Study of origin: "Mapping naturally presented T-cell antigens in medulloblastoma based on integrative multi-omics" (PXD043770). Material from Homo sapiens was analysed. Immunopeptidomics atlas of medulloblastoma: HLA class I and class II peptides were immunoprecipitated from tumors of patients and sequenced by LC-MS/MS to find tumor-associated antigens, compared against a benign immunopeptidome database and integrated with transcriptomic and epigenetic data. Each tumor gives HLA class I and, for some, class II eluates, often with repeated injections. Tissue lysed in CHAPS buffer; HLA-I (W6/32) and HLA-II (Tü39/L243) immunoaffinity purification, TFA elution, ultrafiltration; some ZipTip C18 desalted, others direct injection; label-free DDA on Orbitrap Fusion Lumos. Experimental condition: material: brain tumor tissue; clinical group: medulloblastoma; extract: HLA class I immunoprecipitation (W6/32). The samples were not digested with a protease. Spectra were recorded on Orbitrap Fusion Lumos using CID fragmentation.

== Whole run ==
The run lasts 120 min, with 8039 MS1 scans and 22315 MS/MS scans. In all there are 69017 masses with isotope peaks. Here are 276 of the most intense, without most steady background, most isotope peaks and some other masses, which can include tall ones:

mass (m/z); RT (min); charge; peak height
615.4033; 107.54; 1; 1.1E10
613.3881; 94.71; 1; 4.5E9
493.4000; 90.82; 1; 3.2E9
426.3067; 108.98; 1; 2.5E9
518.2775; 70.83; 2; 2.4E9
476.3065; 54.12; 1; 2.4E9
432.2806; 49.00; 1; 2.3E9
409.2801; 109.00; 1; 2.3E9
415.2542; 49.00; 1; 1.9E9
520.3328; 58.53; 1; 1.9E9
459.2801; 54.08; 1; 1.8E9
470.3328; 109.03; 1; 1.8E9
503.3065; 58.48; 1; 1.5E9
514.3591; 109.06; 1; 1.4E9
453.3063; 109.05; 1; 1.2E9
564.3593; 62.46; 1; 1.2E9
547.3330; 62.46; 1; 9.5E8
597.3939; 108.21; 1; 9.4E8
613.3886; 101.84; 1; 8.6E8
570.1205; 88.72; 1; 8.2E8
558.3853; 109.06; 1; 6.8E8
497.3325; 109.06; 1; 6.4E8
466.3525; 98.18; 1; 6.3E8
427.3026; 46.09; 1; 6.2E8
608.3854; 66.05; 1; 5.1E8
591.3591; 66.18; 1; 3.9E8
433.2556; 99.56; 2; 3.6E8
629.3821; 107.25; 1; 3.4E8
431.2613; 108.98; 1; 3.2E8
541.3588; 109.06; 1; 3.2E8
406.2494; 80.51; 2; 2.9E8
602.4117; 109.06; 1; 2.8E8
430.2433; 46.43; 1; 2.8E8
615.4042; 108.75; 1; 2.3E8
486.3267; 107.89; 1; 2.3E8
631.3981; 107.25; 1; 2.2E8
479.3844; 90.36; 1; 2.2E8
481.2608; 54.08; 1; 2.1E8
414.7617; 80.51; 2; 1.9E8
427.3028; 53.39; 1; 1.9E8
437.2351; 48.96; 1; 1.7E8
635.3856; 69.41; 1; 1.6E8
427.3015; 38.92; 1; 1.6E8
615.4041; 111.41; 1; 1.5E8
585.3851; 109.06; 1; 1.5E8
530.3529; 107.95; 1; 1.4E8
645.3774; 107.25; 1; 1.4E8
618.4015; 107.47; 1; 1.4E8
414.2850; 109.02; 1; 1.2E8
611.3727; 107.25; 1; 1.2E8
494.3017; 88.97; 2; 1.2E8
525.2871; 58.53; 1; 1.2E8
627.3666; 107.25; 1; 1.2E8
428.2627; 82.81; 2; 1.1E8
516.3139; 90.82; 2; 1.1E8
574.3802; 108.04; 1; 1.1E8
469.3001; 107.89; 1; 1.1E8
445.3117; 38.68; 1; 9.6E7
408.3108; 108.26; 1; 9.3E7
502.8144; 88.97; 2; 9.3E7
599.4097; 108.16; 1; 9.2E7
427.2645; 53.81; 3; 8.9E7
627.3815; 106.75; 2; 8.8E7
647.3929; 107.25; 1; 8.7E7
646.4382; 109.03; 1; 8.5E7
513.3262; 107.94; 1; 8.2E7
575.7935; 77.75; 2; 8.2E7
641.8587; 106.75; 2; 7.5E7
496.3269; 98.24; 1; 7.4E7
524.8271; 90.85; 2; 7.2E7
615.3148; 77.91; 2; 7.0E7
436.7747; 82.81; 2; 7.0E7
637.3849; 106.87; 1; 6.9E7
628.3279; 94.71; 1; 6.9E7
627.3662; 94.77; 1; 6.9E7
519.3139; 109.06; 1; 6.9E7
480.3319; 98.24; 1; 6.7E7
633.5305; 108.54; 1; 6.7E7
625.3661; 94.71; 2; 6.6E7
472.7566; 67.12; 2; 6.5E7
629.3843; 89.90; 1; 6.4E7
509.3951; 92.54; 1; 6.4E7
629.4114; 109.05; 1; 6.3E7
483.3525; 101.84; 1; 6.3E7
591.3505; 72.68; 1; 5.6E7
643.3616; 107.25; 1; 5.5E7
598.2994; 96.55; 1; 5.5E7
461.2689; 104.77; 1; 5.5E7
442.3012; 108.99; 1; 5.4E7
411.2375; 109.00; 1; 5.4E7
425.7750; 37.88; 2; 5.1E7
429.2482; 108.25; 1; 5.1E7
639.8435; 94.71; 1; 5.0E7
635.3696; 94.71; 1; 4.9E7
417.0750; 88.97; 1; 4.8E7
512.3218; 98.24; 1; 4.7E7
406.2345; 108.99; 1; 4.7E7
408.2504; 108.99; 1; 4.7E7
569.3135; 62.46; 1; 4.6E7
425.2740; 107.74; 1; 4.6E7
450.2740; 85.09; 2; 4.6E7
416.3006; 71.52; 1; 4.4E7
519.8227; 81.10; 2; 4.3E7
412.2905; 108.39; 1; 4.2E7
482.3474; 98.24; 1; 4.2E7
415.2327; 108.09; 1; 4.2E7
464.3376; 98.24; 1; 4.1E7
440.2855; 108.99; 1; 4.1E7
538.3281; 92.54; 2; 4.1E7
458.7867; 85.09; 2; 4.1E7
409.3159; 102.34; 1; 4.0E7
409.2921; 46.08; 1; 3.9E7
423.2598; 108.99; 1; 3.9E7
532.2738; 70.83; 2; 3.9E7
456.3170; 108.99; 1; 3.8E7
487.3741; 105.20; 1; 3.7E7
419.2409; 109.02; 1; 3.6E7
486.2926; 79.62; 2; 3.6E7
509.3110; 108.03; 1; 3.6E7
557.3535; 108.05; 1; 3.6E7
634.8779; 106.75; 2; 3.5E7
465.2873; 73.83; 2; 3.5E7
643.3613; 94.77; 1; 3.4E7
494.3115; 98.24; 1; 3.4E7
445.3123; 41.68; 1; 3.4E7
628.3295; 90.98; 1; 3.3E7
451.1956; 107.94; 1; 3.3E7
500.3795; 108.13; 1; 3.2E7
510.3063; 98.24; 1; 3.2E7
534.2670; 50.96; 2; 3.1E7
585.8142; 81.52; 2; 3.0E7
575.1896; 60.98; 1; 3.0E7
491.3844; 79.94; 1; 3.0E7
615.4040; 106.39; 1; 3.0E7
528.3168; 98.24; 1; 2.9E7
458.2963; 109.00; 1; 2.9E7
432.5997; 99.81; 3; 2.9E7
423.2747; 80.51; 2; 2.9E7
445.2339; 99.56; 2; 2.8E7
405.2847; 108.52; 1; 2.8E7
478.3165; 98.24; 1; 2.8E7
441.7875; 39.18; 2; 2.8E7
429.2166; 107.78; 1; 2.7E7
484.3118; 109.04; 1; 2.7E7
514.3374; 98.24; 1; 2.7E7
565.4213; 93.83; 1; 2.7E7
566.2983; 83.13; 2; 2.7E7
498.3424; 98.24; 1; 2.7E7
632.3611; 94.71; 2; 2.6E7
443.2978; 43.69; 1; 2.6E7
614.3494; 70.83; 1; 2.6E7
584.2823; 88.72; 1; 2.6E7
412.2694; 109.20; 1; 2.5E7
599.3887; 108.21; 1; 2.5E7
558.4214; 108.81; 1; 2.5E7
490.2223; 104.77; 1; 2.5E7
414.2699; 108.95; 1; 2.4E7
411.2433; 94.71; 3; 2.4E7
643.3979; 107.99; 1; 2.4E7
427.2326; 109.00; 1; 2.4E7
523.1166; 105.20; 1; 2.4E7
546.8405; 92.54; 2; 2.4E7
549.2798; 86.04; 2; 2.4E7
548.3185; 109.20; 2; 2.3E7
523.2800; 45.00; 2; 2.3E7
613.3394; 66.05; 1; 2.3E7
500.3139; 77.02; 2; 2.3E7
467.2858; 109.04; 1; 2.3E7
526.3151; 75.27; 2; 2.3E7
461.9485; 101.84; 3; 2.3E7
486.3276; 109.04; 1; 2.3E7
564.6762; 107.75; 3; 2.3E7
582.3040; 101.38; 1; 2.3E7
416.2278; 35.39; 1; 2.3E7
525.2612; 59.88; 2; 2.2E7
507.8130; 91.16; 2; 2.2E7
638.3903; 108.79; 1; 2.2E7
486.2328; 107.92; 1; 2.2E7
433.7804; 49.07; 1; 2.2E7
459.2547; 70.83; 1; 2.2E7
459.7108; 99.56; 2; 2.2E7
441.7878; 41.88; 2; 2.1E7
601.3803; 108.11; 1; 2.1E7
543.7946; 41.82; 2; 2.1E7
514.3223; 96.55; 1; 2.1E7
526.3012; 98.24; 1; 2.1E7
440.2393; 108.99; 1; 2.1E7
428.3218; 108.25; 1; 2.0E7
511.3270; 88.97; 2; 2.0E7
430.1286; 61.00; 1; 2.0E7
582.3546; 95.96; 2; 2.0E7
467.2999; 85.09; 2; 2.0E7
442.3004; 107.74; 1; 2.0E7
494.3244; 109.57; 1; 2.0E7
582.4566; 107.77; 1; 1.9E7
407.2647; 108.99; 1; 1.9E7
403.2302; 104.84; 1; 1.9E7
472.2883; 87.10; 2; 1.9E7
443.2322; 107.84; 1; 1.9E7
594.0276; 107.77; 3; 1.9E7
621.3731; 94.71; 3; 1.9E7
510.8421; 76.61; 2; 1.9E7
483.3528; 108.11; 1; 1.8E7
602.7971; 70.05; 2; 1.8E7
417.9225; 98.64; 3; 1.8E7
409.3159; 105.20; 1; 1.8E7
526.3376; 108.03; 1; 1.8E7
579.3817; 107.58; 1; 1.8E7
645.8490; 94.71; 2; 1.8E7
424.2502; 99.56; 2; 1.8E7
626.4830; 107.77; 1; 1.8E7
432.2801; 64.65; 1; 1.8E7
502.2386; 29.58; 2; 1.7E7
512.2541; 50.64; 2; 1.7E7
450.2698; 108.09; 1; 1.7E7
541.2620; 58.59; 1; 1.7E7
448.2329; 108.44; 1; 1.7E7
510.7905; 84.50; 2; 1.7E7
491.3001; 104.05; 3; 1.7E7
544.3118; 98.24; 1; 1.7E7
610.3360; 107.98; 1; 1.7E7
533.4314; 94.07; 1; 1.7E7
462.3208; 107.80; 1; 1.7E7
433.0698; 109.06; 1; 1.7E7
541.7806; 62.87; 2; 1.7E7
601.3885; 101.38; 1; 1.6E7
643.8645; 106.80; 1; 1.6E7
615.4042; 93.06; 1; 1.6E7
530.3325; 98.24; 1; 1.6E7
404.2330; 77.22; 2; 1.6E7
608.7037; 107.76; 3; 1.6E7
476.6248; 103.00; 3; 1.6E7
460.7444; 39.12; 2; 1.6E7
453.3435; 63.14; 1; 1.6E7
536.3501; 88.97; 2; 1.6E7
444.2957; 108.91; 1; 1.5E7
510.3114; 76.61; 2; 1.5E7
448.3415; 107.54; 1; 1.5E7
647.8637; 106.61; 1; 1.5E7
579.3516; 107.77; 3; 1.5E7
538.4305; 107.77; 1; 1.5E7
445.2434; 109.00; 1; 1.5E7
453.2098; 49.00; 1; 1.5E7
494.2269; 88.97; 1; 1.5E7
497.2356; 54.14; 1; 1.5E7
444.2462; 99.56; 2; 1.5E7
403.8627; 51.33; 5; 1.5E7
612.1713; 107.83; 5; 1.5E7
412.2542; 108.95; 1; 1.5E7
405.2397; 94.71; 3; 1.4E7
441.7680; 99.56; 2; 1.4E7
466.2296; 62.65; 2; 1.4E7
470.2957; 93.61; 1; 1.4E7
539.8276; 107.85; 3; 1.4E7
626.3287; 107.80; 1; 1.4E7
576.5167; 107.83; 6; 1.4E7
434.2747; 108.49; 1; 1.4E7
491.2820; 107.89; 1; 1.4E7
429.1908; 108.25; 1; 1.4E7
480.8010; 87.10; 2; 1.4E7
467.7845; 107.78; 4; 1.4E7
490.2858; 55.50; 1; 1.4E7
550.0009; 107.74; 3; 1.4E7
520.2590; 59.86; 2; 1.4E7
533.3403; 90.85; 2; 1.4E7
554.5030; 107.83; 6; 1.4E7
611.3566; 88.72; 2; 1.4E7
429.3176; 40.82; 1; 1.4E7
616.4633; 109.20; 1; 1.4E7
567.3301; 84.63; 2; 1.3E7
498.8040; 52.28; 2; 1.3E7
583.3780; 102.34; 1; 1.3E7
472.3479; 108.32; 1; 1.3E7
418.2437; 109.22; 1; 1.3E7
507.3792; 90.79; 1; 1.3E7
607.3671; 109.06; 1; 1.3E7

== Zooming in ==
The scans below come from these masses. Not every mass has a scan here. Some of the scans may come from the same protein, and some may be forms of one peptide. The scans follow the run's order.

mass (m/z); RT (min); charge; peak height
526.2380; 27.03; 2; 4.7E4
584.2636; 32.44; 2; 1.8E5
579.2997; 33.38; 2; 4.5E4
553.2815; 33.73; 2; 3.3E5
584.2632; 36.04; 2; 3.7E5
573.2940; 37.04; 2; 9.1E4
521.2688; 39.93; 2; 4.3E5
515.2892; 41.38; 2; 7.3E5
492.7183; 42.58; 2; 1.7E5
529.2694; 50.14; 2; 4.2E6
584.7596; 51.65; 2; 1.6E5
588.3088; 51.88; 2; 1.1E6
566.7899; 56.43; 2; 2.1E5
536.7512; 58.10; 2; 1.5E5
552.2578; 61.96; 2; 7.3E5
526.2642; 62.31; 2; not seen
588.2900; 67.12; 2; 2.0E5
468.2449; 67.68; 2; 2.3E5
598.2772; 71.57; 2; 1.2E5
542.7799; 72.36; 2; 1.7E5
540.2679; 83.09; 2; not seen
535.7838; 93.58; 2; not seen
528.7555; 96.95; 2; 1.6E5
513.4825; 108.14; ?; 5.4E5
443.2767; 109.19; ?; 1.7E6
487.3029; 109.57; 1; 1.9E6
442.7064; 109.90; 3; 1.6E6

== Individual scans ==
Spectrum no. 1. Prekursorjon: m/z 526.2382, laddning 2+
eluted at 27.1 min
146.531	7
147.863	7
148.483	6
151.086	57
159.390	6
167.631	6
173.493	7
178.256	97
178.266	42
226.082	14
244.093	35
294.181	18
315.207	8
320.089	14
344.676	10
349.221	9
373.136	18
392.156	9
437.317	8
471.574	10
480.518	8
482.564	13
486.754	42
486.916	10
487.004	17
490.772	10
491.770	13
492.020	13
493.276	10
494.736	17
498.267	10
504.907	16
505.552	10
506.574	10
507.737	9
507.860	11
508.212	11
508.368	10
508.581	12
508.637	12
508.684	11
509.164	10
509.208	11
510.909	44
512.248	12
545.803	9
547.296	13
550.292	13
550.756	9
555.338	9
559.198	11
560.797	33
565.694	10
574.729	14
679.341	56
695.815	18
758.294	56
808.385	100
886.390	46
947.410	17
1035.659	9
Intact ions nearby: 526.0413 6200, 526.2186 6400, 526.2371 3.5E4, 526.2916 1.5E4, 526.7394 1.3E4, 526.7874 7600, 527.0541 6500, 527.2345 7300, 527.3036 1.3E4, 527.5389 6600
Top candidate: NEEGEAQKF
Confidence: high, 99%
Peak annotations: {"226.08": "b2-H2O", "244.09": "b2", "294.18": "y2", "373.14": "b3", "493.28": "y4", "559.20": "b5", "679.34": "y6", "758.29": "b7", "808.39": "y7", "886.39": "b8"}

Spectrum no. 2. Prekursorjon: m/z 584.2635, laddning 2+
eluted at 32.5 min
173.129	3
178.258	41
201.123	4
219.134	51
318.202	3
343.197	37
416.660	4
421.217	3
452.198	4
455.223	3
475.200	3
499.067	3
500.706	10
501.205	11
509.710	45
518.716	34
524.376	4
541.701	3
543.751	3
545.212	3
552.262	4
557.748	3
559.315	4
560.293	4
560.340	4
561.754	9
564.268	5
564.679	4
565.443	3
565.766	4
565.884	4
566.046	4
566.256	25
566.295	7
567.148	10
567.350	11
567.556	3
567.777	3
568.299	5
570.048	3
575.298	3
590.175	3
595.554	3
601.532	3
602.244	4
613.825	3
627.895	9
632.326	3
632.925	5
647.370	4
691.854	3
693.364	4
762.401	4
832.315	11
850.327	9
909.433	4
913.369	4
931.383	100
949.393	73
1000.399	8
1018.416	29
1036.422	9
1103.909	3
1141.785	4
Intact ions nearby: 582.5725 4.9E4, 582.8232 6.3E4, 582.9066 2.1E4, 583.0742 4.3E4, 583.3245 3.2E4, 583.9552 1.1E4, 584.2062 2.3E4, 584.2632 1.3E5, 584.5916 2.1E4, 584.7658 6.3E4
Top candidate: EEM[Oxidation]DSNKVSL
Confidence: high, 98%
Peak annotations: {"201.12": "y2-H2O", "219.13": "y2", "318.20": "y3", "416.66": "b7-H2O²⁺", "455.22": "y8²⁺", "475.20": "b8²⁺", "509.71": "b9-H2O²⁺", "518.72": "b9²⁺", "552.26": "parent-CH4SO²⁺", "560.34": "y5", "590.18": "b5-H2O", "647.37": "y6", "762.40": "y7", "832.32": "b7-H2O", "850.33": "b7", "909.43": "y8", "931.38": "b8-H2O", "949.39": "b8", "1018.42": "b9-H2O", "1036.42": "b9"}

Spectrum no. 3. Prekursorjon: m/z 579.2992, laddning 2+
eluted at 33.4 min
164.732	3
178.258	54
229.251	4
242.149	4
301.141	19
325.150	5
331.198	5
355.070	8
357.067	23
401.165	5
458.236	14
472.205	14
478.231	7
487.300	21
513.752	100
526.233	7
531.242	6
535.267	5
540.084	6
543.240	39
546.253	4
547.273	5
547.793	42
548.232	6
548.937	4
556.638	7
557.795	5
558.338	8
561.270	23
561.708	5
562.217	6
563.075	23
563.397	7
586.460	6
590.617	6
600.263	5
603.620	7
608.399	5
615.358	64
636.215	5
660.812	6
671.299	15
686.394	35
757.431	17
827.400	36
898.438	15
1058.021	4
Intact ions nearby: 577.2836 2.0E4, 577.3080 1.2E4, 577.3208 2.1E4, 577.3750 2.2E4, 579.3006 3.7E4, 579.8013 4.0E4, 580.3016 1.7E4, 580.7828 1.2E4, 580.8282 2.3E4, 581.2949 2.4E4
Top candidate: AEEAAAGARAQL
Confidence: high, 99%
Peak annotations: {"242.15": "y2-H2O", "331.20": "y3", "401.17": "b4", "472.21": "b5", "487.30": "y4", "513.75": "b11²⁺", "535.27": "y11-NH3²⁺", "543.24": "b6", "558.34": "y5", "600.26": "b7", "615.36": "y6", "671.30": "b8", "686.39": "y7", "757.43": "y8", "827.40": "b9", "898.44": "b10"}

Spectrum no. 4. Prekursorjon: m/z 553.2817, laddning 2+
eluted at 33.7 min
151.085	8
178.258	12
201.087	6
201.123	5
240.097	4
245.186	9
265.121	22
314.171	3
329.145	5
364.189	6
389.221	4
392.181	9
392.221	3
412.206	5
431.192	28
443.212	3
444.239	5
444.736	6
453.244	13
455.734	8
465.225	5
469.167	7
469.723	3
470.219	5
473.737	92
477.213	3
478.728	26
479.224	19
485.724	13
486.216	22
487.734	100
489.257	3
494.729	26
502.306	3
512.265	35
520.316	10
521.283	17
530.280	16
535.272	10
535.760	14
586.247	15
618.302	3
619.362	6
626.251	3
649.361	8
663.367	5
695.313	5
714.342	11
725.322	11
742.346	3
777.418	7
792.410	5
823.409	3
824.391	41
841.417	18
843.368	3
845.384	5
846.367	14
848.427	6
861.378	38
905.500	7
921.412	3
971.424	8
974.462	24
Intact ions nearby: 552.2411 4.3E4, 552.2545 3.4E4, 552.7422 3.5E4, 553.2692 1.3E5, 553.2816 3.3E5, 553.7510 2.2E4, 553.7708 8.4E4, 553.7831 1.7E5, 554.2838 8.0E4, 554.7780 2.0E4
Top candidate: AEQQEKM[Oxidation]LI
Confidence: high, 99%
Peak annotations: {"201.09": "b2", "245.19": "y2", "329.15": "b3", "389.22": "int. KM[Oxidation]L", "392.22": "y3", "431.19": "b7²⁺", "444.24": "y7-H2O²⁺", "453.24": "y7²⁺", "478.73": "b8-H2O²⁺", "479.22": "b8-NH3²⁺", "487.73": "b8²⁺", "502.31": "y4-H2O", "520.32": "y4", "521.28": "parent-CH4SO²⁺", "586.25": "b5", "649.36": "y5", "714.34": "b6", "777.42": "y6", "843.37": "b7-H2O", "861.38": "b7", "974.46": "b8"}

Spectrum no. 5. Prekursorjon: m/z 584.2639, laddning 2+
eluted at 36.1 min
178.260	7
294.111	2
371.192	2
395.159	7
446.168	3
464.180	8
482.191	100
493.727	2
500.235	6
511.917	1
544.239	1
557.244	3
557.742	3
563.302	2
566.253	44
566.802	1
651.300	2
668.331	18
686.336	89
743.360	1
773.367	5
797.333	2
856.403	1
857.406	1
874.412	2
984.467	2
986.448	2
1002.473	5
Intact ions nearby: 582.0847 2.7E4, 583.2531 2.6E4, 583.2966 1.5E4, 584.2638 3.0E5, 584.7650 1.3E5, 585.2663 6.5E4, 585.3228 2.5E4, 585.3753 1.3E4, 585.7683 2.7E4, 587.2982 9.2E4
Top candidate: QEIESVSTQM[Oxidation]
Confidence: high, 99%
Peak annotations: {"294.11": "y2", "371.19": "b3", "395.16": "y3", "464.18": "y4-H2O", "482.19": "y4", "500.24": "b4", "686.34": "b6", "773.37": "b7", "797.33": "y7", "856.40": "b8-H2O", "874.41": "b8", "984.47": "b9-H2O", "1002.47": "b9"}

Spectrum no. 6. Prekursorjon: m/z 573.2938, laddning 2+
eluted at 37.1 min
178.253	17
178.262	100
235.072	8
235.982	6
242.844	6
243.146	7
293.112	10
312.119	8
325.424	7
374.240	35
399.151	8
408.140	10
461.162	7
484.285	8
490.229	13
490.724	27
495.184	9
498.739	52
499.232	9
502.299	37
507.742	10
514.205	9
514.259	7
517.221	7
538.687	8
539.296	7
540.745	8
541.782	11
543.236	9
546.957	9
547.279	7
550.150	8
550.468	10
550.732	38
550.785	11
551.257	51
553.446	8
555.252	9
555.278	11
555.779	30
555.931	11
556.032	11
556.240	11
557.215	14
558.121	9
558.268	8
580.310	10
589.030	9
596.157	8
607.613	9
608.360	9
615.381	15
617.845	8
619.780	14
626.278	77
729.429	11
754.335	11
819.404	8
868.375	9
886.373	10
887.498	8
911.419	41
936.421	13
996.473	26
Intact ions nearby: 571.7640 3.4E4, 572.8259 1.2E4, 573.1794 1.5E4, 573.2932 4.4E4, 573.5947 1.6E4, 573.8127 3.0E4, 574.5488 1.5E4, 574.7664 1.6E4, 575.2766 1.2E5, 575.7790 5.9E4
Top candidate: EEASNLQNKL
Confidence: high, 99%
Peak annotations: {"312.12": "b3-H2O", "374.24": "y3", "399.15": "b4-H2O", "484.29": "y4-H2O", "498.74": "b9-H2O²⁺", "499.23": "b9-NH3²⁺", "502.30": "y4", "507.74": "b9²⁺", "615.38": "y5", "626.28": "b6-H2O", "729.43": "y6", "754.34": "b7-H2O", "868.38": "b8-H2O", "886.37": "b8", "887.50": "y8", "996.47": "b9-H2O"}

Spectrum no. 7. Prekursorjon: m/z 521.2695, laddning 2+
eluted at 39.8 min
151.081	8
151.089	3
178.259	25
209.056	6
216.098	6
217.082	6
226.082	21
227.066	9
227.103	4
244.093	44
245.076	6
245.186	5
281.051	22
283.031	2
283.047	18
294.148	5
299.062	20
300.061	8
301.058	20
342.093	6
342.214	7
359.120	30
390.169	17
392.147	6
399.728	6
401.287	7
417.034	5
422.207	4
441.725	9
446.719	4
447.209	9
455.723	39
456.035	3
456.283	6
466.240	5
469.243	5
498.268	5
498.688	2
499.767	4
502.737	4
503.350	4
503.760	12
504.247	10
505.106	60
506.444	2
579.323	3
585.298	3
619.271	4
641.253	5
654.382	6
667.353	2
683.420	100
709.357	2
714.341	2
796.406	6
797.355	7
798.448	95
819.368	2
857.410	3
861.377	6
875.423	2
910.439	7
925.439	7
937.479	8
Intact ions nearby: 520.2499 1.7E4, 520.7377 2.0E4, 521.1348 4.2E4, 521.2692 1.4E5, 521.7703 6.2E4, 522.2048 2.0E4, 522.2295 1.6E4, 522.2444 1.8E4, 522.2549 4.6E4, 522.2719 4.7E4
Top candidate: NEDPNARLI
Confidence: low, 60%
Runners-up: NEDPNARII (very low, 35%)
These differ only by I and L, which have the same mass.
Peak annotations for the leading candidate: {"216.10": "a2", "226.08": "b2-H2O", "227.07": "b2-NH3", "244.09": "b2", "245.19": "y2", "342.09": "b3-NH3", "342.21": "y6²⁺", "359.12": "b3", "399.73": "y7²⁺", "401.29": "y3", "446.72": "b8-H2O²⁺", "447.21": "b8-NH3²⁺", "455.72": "b8²⁺", "641.25": "b6", "683.42": "y6", "797.36": "b7", "798.45": "y7", "910.44": "b8"}
Further peaks fit a co-eluting peptide: DEFNLQKM[Oxidation] (2+), giving b2 245.08, y2 294.15, b3 392.15, y3 422.21, b5 619.27, y6 796.41, b7 875.42, y7 925.44

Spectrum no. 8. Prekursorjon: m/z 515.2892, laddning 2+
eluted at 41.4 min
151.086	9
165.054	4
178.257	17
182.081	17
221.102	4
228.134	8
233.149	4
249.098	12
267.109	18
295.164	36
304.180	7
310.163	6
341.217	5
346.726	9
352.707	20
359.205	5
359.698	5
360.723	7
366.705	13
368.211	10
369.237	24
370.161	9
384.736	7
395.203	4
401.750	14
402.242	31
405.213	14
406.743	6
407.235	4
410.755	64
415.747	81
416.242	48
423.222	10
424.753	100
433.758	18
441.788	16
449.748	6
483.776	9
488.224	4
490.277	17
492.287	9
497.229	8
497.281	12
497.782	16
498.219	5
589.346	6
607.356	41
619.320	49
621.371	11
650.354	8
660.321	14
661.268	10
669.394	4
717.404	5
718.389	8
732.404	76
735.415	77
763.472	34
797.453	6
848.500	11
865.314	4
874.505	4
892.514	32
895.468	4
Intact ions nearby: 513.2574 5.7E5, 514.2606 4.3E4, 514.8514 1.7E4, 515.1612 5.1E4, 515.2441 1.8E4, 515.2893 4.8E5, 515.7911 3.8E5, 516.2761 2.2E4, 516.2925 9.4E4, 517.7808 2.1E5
Top candidate: HEKLVQLY
Confidence: high, 99%
Peak annotations: {"182.08": "y1", "228.13": "int. VQ", "249.10": "b2-H2O", "267.11": "b2", "295.16": "y2", "304.18": "b5²⁺", "341.22": "int. LVQ", "359.21": "b6-H2O²⁺", "359.70": "b6-NH3²⁺", "368.21": "b6²⁺", "395.20": "b3", "405.21": "y3-H2O", "415.75": "b7-H2O²⁺", "416.24": "b7-NH3²⁺", "423.22": "y3", "424.75": "b7²⁺", "490.28": "b4-H2O", "589.35": "b5-H2O", "607.36": "b5", "717.40": "b6-H2O", "718.39": "b6-NH3", "735.42": "b6", "763.47": "y6", "848.50": "b7", "874.51": "y7-H2O", "892.51": "y7"}

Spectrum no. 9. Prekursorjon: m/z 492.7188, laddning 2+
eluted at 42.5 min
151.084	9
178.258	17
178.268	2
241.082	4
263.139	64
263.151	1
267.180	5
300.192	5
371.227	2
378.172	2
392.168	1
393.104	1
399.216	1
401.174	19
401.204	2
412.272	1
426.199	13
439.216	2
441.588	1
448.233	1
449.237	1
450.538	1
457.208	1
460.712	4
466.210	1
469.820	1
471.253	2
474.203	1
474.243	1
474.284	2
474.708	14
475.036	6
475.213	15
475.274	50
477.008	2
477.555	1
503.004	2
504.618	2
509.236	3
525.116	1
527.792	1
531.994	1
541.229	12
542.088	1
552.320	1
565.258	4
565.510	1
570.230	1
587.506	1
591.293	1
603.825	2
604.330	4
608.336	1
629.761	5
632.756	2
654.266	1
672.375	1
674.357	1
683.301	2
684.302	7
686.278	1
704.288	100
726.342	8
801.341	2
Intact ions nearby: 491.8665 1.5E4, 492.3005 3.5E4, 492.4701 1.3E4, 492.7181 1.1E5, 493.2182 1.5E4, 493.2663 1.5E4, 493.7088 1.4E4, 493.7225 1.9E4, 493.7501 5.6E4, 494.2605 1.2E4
Top candidate: EEGKDYPF
Confidence: fairly high, 95%
Peak annotations: {"241.08": "b2-H2O", "263.14": "y2", "401.17": "b7-H2O²⁺", "426.20": "y3", "541.23": "y4", "704.29": "b6-H2O", "726.34": "y6", "801.34": "b7-H2O"}

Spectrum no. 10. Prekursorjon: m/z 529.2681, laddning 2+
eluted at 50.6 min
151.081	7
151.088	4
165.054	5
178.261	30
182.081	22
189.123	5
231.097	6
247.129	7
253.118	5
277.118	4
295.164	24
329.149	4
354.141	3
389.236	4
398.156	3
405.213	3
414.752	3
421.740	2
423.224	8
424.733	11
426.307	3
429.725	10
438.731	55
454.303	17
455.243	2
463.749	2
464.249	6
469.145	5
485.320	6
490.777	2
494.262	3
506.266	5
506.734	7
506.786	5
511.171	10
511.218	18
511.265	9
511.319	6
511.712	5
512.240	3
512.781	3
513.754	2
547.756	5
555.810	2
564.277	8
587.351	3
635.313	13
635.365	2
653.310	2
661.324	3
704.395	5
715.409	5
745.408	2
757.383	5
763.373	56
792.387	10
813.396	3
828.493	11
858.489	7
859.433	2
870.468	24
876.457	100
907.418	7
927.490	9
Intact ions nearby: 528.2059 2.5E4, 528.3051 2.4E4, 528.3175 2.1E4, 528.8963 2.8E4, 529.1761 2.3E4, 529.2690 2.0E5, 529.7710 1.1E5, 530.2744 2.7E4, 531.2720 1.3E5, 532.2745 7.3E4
Top candidate: SEHPLAQLY
Confidence: high, 99%
Peak annotations: {"182.08": "y1", "295.16": "y2", "354.14": "b3", "405.21": "y3-H2O", "423.22": "y3", "429.73": "b8-H2O²⁺", "438.73": "b8²⁺", "494.26": "y4", "564.28": "b5", "635.31": "b6", "704.40": "y6", "763.37": "b7", "859.43": "b8-NH3", "876.46": "b8"}

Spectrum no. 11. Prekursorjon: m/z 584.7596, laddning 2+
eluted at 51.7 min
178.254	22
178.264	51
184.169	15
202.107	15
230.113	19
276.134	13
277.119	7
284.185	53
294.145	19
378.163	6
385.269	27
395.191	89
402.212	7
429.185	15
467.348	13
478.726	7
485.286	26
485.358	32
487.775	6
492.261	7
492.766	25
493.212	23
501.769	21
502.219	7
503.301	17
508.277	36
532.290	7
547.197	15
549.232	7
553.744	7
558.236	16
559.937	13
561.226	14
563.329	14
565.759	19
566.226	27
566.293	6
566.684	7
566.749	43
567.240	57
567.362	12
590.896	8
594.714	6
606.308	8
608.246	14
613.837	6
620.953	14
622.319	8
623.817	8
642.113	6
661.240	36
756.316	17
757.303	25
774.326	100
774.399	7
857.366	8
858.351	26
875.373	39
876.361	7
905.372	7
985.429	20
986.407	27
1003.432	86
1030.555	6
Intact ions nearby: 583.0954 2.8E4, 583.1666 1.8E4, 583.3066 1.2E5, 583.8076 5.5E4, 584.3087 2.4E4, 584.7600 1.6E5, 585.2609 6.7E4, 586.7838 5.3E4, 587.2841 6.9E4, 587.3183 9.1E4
Top candidate: EESSNNLTQF
Confidence: high, 99%
Peak annotations: {"230.11": "int. TQ", "276.13": "y2-H2O", "277.12": "y2-NH3", "294.15": "y2", "378.16": "y3-NH3", "395.19": "y3", "508.28": "y4", "547.20": "b5", "622.32": "y5", "661.24": "b6", "756.32": "b7-H2O", "757.30": "b7-NH3", "774.33": "b7", "857.37": "b8-H2O", "858.35": "b8-NH3", "875.37": "b8", "985.43": "b9-H2O", "986.41": "b9-NH3", "1003.43": "b9"}

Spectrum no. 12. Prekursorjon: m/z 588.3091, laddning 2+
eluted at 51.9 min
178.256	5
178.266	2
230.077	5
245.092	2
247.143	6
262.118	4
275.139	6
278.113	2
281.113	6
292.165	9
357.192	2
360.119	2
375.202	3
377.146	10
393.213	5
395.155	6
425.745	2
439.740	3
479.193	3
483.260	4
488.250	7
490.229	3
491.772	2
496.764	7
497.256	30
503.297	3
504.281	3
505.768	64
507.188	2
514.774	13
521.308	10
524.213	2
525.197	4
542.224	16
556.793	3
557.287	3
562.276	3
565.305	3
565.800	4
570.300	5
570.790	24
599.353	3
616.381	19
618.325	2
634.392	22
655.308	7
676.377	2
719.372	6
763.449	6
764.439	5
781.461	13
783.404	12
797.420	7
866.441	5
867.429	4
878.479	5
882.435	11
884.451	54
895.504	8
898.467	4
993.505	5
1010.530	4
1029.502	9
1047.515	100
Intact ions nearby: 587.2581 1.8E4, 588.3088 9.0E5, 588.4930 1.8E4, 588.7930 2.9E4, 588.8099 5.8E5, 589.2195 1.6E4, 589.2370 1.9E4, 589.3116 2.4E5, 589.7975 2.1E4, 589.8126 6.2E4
Top candidate: KYTKIFNDF
Confidence: high, 99%
Peak annotations: {"230.08": "int. ND", "262.12": "int. FN", "275.14": "b2-NH3", "281.11": "y2", "292.17": "b2", "375.20": "b3-H2O", "377.15": "y3-H2O", "393.21": "b3", "395.16": "y3", "439.74": "b7-NH3²⁺", "490.23": "int. IFND", "496.76": "b8-H2O²⁺", "497.26": "b8-NH3²⁺", "503.30": "b4-H2O", "504.28": "b4-NH3", "505.77": "b8²⁺", "521.31": "b4", "524.21": "y4-H2O", "525.20": "y4-NH3", "542.22": "y4", "616.38": "b5-H2O", "634.39": "b5", "655.31": "y5", "763.45": "b6-H2O", "764.44": "b6-NH3", "781.46": "b6", "783.40": "y6", "866.44": "y7-H2O", "867.43": "y7-NH3", "878.48": "b7-NH3", "884.45": "y7", "895.50": "b7", "993.51": "b8-NH3", "1010.53": "b8", "1029.50": "y8-H2O", "1047.52": "y8"}

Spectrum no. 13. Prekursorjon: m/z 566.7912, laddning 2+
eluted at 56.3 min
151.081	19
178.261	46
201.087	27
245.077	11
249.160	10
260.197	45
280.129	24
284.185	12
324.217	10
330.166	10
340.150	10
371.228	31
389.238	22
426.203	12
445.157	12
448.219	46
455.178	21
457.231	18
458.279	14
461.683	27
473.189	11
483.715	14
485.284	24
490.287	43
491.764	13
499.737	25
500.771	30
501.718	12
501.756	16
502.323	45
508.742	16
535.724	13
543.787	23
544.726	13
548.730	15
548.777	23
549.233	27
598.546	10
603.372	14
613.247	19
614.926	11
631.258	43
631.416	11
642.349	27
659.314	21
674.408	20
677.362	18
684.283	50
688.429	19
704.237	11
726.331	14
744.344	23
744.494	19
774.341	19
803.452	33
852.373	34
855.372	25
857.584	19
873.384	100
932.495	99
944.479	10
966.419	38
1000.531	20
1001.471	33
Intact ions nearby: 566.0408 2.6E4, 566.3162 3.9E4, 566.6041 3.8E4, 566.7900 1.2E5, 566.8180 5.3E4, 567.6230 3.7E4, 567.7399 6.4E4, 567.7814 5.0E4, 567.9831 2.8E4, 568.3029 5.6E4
Top candidate: AEEDSVLEKL
Confidence: high, 99%
Peak annotations: {"201.09": "b2", "260.20": "y2", "371.23": "y3-H2O", "389.24": "y3", "445.16": "b4", "502.32": "y4", "613.25": "b6-H2O", "631.26": "b6", "688.43": "y6", "726.33": "b7-H2O", "744.34": "b7", "803.45": "y7", "855.37": "b8-H2O", "873.38": "b8", "932.50": "y8", "1001.47": "b9"}
Further peaks fit a co-eluting peptide: SELQAIKTEL (2+), giving b3 330.17, y4 490.29, y5 603.37, b6 642.35, y6 674.41, b9 1000.53

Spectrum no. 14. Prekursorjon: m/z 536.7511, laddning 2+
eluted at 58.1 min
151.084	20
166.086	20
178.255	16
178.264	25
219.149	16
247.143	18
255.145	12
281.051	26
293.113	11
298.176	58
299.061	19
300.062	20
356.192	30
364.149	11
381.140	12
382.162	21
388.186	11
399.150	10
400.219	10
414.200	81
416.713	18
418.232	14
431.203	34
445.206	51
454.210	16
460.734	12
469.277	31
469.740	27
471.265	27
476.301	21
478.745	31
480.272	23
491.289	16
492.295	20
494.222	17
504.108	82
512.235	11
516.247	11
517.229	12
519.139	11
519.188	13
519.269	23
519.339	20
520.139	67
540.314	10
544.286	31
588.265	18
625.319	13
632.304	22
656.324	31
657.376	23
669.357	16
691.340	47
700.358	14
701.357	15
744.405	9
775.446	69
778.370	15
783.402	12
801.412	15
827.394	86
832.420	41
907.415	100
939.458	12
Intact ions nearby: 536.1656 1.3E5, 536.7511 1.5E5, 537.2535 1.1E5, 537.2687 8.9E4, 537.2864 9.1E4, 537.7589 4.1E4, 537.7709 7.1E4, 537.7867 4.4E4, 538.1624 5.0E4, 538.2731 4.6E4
Top candidate: unassigned

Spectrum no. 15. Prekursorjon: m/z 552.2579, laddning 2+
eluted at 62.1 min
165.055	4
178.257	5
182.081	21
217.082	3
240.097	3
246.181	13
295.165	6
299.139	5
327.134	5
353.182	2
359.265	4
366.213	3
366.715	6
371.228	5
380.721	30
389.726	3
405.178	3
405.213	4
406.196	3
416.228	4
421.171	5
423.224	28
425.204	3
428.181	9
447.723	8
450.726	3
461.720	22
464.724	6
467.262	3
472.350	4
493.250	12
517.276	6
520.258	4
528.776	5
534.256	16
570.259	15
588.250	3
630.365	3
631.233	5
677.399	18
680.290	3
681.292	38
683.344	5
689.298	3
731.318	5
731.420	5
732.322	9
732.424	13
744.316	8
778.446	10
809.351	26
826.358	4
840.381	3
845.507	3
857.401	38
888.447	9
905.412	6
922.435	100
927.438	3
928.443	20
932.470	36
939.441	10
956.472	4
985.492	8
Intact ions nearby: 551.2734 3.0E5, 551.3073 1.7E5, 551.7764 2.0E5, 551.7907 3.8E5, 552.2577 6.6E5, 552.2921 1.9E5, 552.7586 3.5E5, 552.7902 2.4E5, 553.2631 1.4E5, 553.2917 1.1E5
Top candidate: YEQLM[Oxidation]QLY
Confidence: high, 99%
Peak annotations: {"182.08": "y1", "295.17": "y2", "405.21": "y3-H2O", "406.20": "y3-NH3", "421.17": "b3", "423.22": "y3", "520.26": "parent-CH4SO²⁺", "534.26": "b4", "570.26": "y4", "681.29": "b5", "683.34": "y5", "809.35": "b6", "905.41": "b7-NH3", "922.44": "b7"}
Further peaks fit a co-eluting peptide: YYTPITPHL (2+), giving b2 327.13, y3 366.21, b3 428.18, y4 467.26, y6 677.40, y7 778.45

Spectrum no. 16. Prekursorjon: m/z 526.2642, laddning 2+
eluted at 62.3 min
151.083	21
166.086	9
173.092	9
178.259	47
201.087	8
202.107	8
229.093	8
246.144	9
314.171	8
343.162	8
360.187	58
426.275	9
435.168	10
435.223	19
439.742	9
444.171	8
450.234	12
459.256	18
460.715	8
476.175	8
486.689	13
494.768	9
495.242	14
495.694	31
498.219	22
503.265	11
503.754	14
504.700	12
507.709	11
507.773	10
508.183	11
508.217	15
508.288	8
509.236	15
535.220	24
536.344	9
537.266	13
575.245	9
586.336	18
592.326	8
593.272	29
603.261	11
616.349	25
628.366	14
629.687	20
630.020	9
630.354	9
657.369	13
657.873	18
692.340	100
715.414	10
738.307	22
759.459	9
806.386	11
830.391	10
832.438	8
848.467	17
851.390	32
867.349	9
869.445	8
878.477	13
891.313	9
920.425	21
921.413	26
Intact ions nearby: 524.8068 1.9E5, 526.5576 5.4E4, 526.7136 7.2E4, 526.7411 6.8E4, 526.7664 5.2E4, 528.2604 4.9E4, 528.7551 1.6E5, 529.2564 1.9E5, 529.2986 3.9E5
Top candidate: FYGPQVNNI
Confidence: high, 99%
Peak annotations: {"246.14": "y2", "343.16": "y3-NH3", "360.19": "y3", "459.26": "y4", "593.27": "b5", "692.34": "b6", "806.39": "b7", "920.43": "b8"}
Further peaks fit a co-eluting peptide: ATYVFLHTV (2+), giving b2 173.09, b4 435.22, y5 616.35, y6 715.41, b7 832.44, y7 878.48

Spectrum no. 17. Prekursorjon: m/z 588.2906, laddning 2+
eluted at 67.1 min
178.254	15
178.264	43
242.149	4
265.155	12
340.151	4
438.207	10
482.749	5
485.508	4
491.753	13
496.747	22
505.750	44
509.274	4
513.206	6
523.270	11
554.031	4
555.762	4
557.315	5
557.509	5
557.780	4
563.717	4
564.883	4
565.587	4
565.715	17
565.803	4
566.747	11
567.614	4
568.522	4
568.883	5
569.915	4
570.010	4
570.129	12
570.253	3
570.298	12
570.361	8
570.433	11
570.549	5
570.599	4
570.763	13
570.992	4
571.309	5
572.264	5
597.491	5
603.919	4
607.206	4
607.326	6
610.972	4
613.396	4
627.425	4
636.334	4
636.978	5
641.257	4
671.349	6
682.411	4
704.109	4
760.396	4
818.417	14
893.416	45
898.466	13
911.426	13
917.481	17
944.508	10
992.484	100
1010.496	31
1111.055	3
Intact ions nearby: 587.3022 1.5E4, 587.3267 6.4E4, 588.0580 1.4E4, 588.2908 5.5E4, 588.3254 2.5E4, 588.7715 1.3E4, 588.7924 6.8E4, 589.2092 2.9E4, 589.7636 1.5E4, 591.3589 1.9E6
Top candidate: EEVFRSYVF
Confidence: high, 99%
Peak annotations: {"265.16": "y2", "340.15": "b3-H2O", "496.75": "b8-H2O²⁺", "505.75": "b8²⁺", "671.35": "y5", "818.42": "y6", "893.42": "b7-H2O", "911.43": "b7", "917.48": "y7", "992.48": "b8-H2O", "1010.50": "b8"}

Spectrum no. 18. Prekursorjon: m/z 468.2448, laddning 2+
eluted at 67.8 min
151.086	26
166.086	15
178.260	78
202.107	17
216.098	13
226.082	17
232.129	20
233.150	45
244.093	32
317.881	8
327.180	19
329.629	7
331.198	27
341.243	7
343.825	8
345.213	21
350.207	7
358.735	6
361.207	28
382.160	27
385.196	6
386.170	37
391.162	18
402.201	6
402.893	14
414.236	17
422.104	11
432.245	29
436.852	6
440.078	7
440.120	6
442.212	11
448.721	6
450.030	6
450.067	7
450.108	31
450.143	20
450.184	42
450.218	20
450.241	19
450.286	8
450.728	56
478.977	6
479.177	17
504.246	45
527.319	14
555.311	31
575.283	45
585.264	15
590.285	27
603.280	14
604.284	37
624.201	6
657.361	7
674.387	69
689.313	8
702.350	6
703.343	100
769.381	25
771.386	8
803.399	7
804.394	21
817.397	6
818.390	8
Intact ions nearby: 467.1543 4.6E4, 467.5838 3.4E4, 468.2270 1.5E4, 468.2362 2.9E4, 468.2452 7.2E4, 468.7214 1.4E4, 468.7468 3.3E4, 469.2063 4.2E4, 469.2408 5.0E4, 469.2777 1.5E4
Top candidate: NEFLAQTL
Confidence: high, 99%
Peak annotations: {"216.10": "a2", "226.08": "b2-H2O", "233.15": "y2", "244.09": "b2", "361.21": "y3", "391.16": "b3", "414.24": "y4-H2O", "432.25": "y4", "504.25": "b4", "527.32": "y5-H2O", "575.28": "b5", "674.39": "y6-H2O", "703.34": "b6", "804.39": "b7"}

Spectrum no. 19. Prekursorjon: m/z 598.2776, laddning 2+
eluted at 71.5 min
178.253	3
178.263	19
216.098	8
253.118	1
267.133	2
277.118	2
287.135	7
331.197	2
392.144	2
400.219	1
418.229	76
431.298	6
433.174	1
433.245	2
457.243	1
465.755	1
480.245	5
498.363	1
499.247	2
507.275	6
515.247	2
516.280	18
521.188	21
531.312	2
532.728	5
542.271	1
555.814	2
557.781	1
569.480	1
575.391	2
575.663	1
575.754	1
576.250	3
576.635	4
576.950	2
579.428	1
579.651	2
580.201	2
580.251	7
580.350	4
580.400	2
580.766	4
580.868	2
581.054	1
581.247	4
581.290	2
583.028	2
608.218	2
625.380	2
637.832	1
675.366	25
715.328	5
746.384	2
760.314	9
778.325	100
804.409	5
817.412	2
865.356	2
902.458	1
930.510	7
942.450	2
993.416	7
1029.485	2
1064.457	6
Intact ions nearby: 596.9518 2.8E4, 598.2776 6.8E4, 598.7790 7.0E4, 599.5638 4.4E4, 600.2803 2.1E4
Top candidate: DEFESGISQAL
Confidence: high, 99%
Peak annotations: {"216.10": "int. SQ", "277.12": "int. EF", "287.14": "int. SQA", "331.20": "y3", "392.14": "b3", "400.22": "y4-H2O", "418.23": "y4", "521.19": "b4", "531.31": "y5", "608.22": "b5", "675.37": "y7", "760.31": "b7-H2O", "778.33": "b7", "804.41": "y8", "865.36": "b8", "993.42": "b9", "1064.46": "b10"}

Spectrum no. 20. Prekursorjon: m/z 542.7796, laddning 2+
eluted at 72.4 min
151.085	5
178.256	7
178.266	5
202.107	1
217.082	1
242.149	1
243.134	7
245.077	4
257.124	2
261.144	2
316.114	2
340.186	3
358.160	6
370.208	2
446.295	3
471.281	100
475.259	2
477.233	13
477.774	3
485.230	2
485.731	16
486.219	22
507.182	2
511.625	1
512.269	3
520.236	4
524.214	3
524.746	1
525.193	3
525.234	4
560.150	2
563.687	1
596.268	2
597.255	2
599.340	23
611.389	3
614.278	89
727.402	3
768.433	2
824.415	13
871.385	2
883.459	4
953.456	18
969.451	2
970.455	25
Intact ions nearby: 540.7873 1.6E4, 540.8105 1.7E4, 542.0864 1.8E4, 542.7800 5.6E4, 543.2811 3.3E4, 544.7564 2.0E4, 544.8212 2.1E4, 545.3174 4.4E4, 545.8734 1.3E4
Top candidate: DELQQPLEL
Confidence: high, 99%
Peak annotations: {"217.08": "a2", "242.15": "int. LQ", "243.13": "y2-H2O", "245.08": "b2", "257.12": "int. QQ", "261.14": "y2", "340.19": "int. PLE", "358.16": "b3", "370.21": "int. LQQ", "471.28": "y4", "486.22": "b4", "596.27": "b5-H2O", "597.26": "b5-NH3", "599.34": "y5", "614.28": "b5", "727.40": "y6", "824.42": "b7", "953.46": "b8"}

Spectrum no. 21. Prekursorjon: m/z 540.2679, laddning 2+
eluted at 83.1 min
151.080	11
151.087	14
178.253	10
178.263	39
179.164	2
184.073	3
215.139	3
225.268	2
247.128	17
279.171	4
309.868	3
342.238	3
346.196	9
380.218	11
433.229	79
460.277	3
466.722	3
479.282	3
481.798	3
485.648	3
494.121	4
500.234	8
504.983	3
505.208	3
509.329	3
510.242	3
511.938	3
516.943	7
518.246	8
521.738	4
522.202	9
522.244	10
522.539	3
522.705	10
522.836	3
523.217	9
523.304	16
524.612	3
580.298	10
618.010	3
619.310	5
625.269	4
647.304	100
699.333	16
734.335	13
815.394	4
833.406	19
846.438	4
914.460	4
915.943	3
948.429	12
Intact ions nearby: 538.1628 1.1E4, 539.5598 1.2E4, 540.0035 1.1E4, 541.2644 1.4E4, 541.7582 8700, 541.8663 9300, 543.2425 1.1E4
Top candidate: EEQLFSVDL
Confidence: high, 99%
Peak annotations: {"247.13": "y2", "346.20": "y3", "433.23": "y4", "500.23": "b4", "580.30": "y5", "619.31": "a5", "647.30": "b5", "734.34": "b6", "815.39": "b7-H2O", "833.41": "b7", "948.43": "b8"}

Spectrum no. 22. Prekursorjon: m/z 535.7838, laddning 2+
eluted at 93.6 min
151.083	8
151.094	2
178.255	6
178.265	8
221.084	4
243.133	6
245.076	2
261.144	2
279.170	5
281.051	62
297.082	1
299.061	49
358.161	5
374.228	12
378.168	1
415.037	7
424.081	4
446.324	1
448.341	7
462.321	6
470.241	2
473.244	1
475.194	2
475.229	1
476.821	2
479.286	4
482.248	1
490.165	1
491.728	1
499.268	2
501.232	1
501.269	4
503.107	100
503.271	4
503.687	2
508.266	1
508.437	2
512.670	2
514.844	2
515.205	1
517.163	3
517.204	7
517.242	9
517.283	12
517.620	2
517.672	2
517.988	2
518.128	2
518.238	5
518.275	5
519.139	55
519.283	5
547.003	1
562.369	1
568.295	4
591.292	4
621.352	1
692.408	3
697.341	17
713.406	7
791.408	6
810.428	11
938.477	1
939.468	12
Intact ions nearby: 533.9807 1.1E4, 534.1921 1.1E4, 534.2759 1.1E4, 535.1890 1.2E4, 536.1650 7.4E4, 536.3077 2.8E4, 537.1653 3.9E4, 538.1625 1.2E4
Top candidate: DELPIEIEL
Confidence: high, 99%
Peak annotations: {"243.13": "y2-H2O", "245.08": "b2", "261.14": "y2", "358.16": "b3", "374.23": "y3", "503.27": "y4", "568.30": "b5", "697.34": "b6", "713.41": "y6", "810.43": "b7", "939.47": "b8"}

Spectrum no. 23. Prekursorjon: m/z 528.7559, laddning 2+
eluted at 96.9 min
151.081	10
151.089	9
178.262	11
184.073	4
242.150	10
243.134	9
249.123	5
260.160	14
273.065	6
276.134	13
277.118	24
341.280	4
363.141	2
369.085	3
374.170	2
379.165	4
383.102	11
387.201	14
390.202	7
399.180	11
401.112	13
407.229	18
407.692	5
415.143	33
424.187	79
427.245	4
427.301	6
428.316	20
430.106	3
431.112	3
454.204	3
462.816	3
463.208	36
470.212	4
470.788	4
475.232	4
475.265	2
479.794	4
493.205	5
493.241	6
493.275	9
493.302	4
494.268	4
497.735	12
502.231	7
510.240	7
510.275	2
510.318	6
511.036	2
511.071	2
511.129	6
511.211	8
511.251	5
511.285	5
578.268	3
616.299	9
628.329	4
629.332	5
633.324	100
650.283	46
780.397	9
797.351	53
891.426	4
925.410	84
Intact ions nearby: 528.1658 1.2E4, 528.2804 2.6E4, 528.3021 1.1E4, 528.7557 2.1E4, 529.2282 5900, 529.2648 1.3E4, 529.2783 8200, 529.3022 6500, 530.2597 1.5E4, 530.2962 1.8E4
Top candidate: FEFPEFQL
Confidence: high, 99%
Peak annotations: {"242.15": "y2-H2O", "243.13": "y2-NH3", "249.12": "a2", "260.16": "y2", "276.13": "int. FQ", "277.12": "b2", "374.17": "int. EFP", "390.20": "y3-NH3", "407.23": "y3", "424.19": "b3", "502.23": "int. PEFQ", "616.30": "y5-NH3", "633.32": "y5", "650.28": "b5", "780.40": "y6", "797.35": "b6", "891.43": "y7-H2O", "925.41": "b7"}

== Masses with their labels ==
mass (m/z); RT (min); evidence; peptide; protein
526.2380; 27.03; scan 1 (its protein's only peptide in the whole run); NEEGEAQKF; TAP1 (rests on one peptide)
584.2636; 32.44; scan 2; EEM[Oxidation]DSNKVSL; HEATR1
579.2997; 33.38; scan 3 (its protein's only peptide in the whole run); AEEAAAGARAQL; KANK3 (rests on one peptide)
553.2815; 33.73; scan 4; AEQQEKM[Oxidation]LI; PDE5A
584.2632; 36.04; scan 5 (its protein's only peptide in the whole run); QEIESVSTQM[Oxidation]; TMEM209 (rests on one peptide)
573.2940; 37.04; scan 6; EEASNLQNKL; DST
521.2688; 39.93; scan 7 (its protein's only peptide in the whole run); NEDPNARLI (I or L uncertain); KIF1C (or a close relative) (rests on one peptide)
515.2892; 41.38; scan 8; HEKLVQLY; SRC (or a close relative)
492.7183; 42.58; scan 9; EEGKDYPF; DMAP1
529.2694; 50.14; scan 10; SEHPLAQLY; PDE5A
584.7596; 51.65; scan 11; EESSNNLTQF; DST
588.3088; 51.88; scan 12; KYTKIFNDF; ZMYND11
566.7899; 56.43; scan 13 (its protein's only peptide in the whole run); AEEDSVLEKL; MAP4 (rests on one peptide)
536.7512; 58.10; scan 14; unknown; -
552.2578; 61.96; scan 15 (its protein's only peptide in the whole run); YEQLM[Oxidation]QLY; RPS15 (rests on one peptide)
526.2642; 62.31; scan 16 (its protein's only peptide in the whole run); FYGPQVNNI; WASL (rests on one peptide)
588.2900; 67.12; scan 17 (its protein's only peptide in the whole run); EEVFRSYVF; BAK1 (rests on one peptide)
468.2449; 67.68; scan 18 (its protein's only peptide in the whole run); NEFLAQTL; LTA4H (rests on one peptide)
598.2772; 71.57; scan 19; DEFESGISQAL; RPS7
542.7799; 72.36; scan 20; DELQQPLEL; STAT2
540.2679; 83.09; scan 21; EEQLFSVDL; HLA-DOA
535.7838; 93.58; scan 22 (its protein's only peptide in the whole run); DELPIEIEL; RMND5B (rests on one peptide)
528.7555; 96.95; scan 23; FEFPEFQL; RPS7
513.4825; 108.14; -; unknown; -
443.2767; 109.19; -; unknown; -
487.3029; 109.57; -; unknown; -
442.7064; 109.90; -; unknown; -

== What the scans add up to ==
- Scans 4 and 10: 2 peptides of cGMP-specific 3',5'-cyclic phosphodiesterase (PDE5A, O76074). These scans cover residues 668-676 and 857-865 of its 875 residues.
- Scans 6 and 11: 2 peptides of Dystonin (DST, Q03001). These scans cover residues 4621-4630 and 6451-6460 of its 7570 residues.
- Scans 19 and 23: 2 peptides of Small ribosomal subunit protein eS7 (RPS7, P62081). These scans cover residues 17-27 and 187-194 of its 194 residues.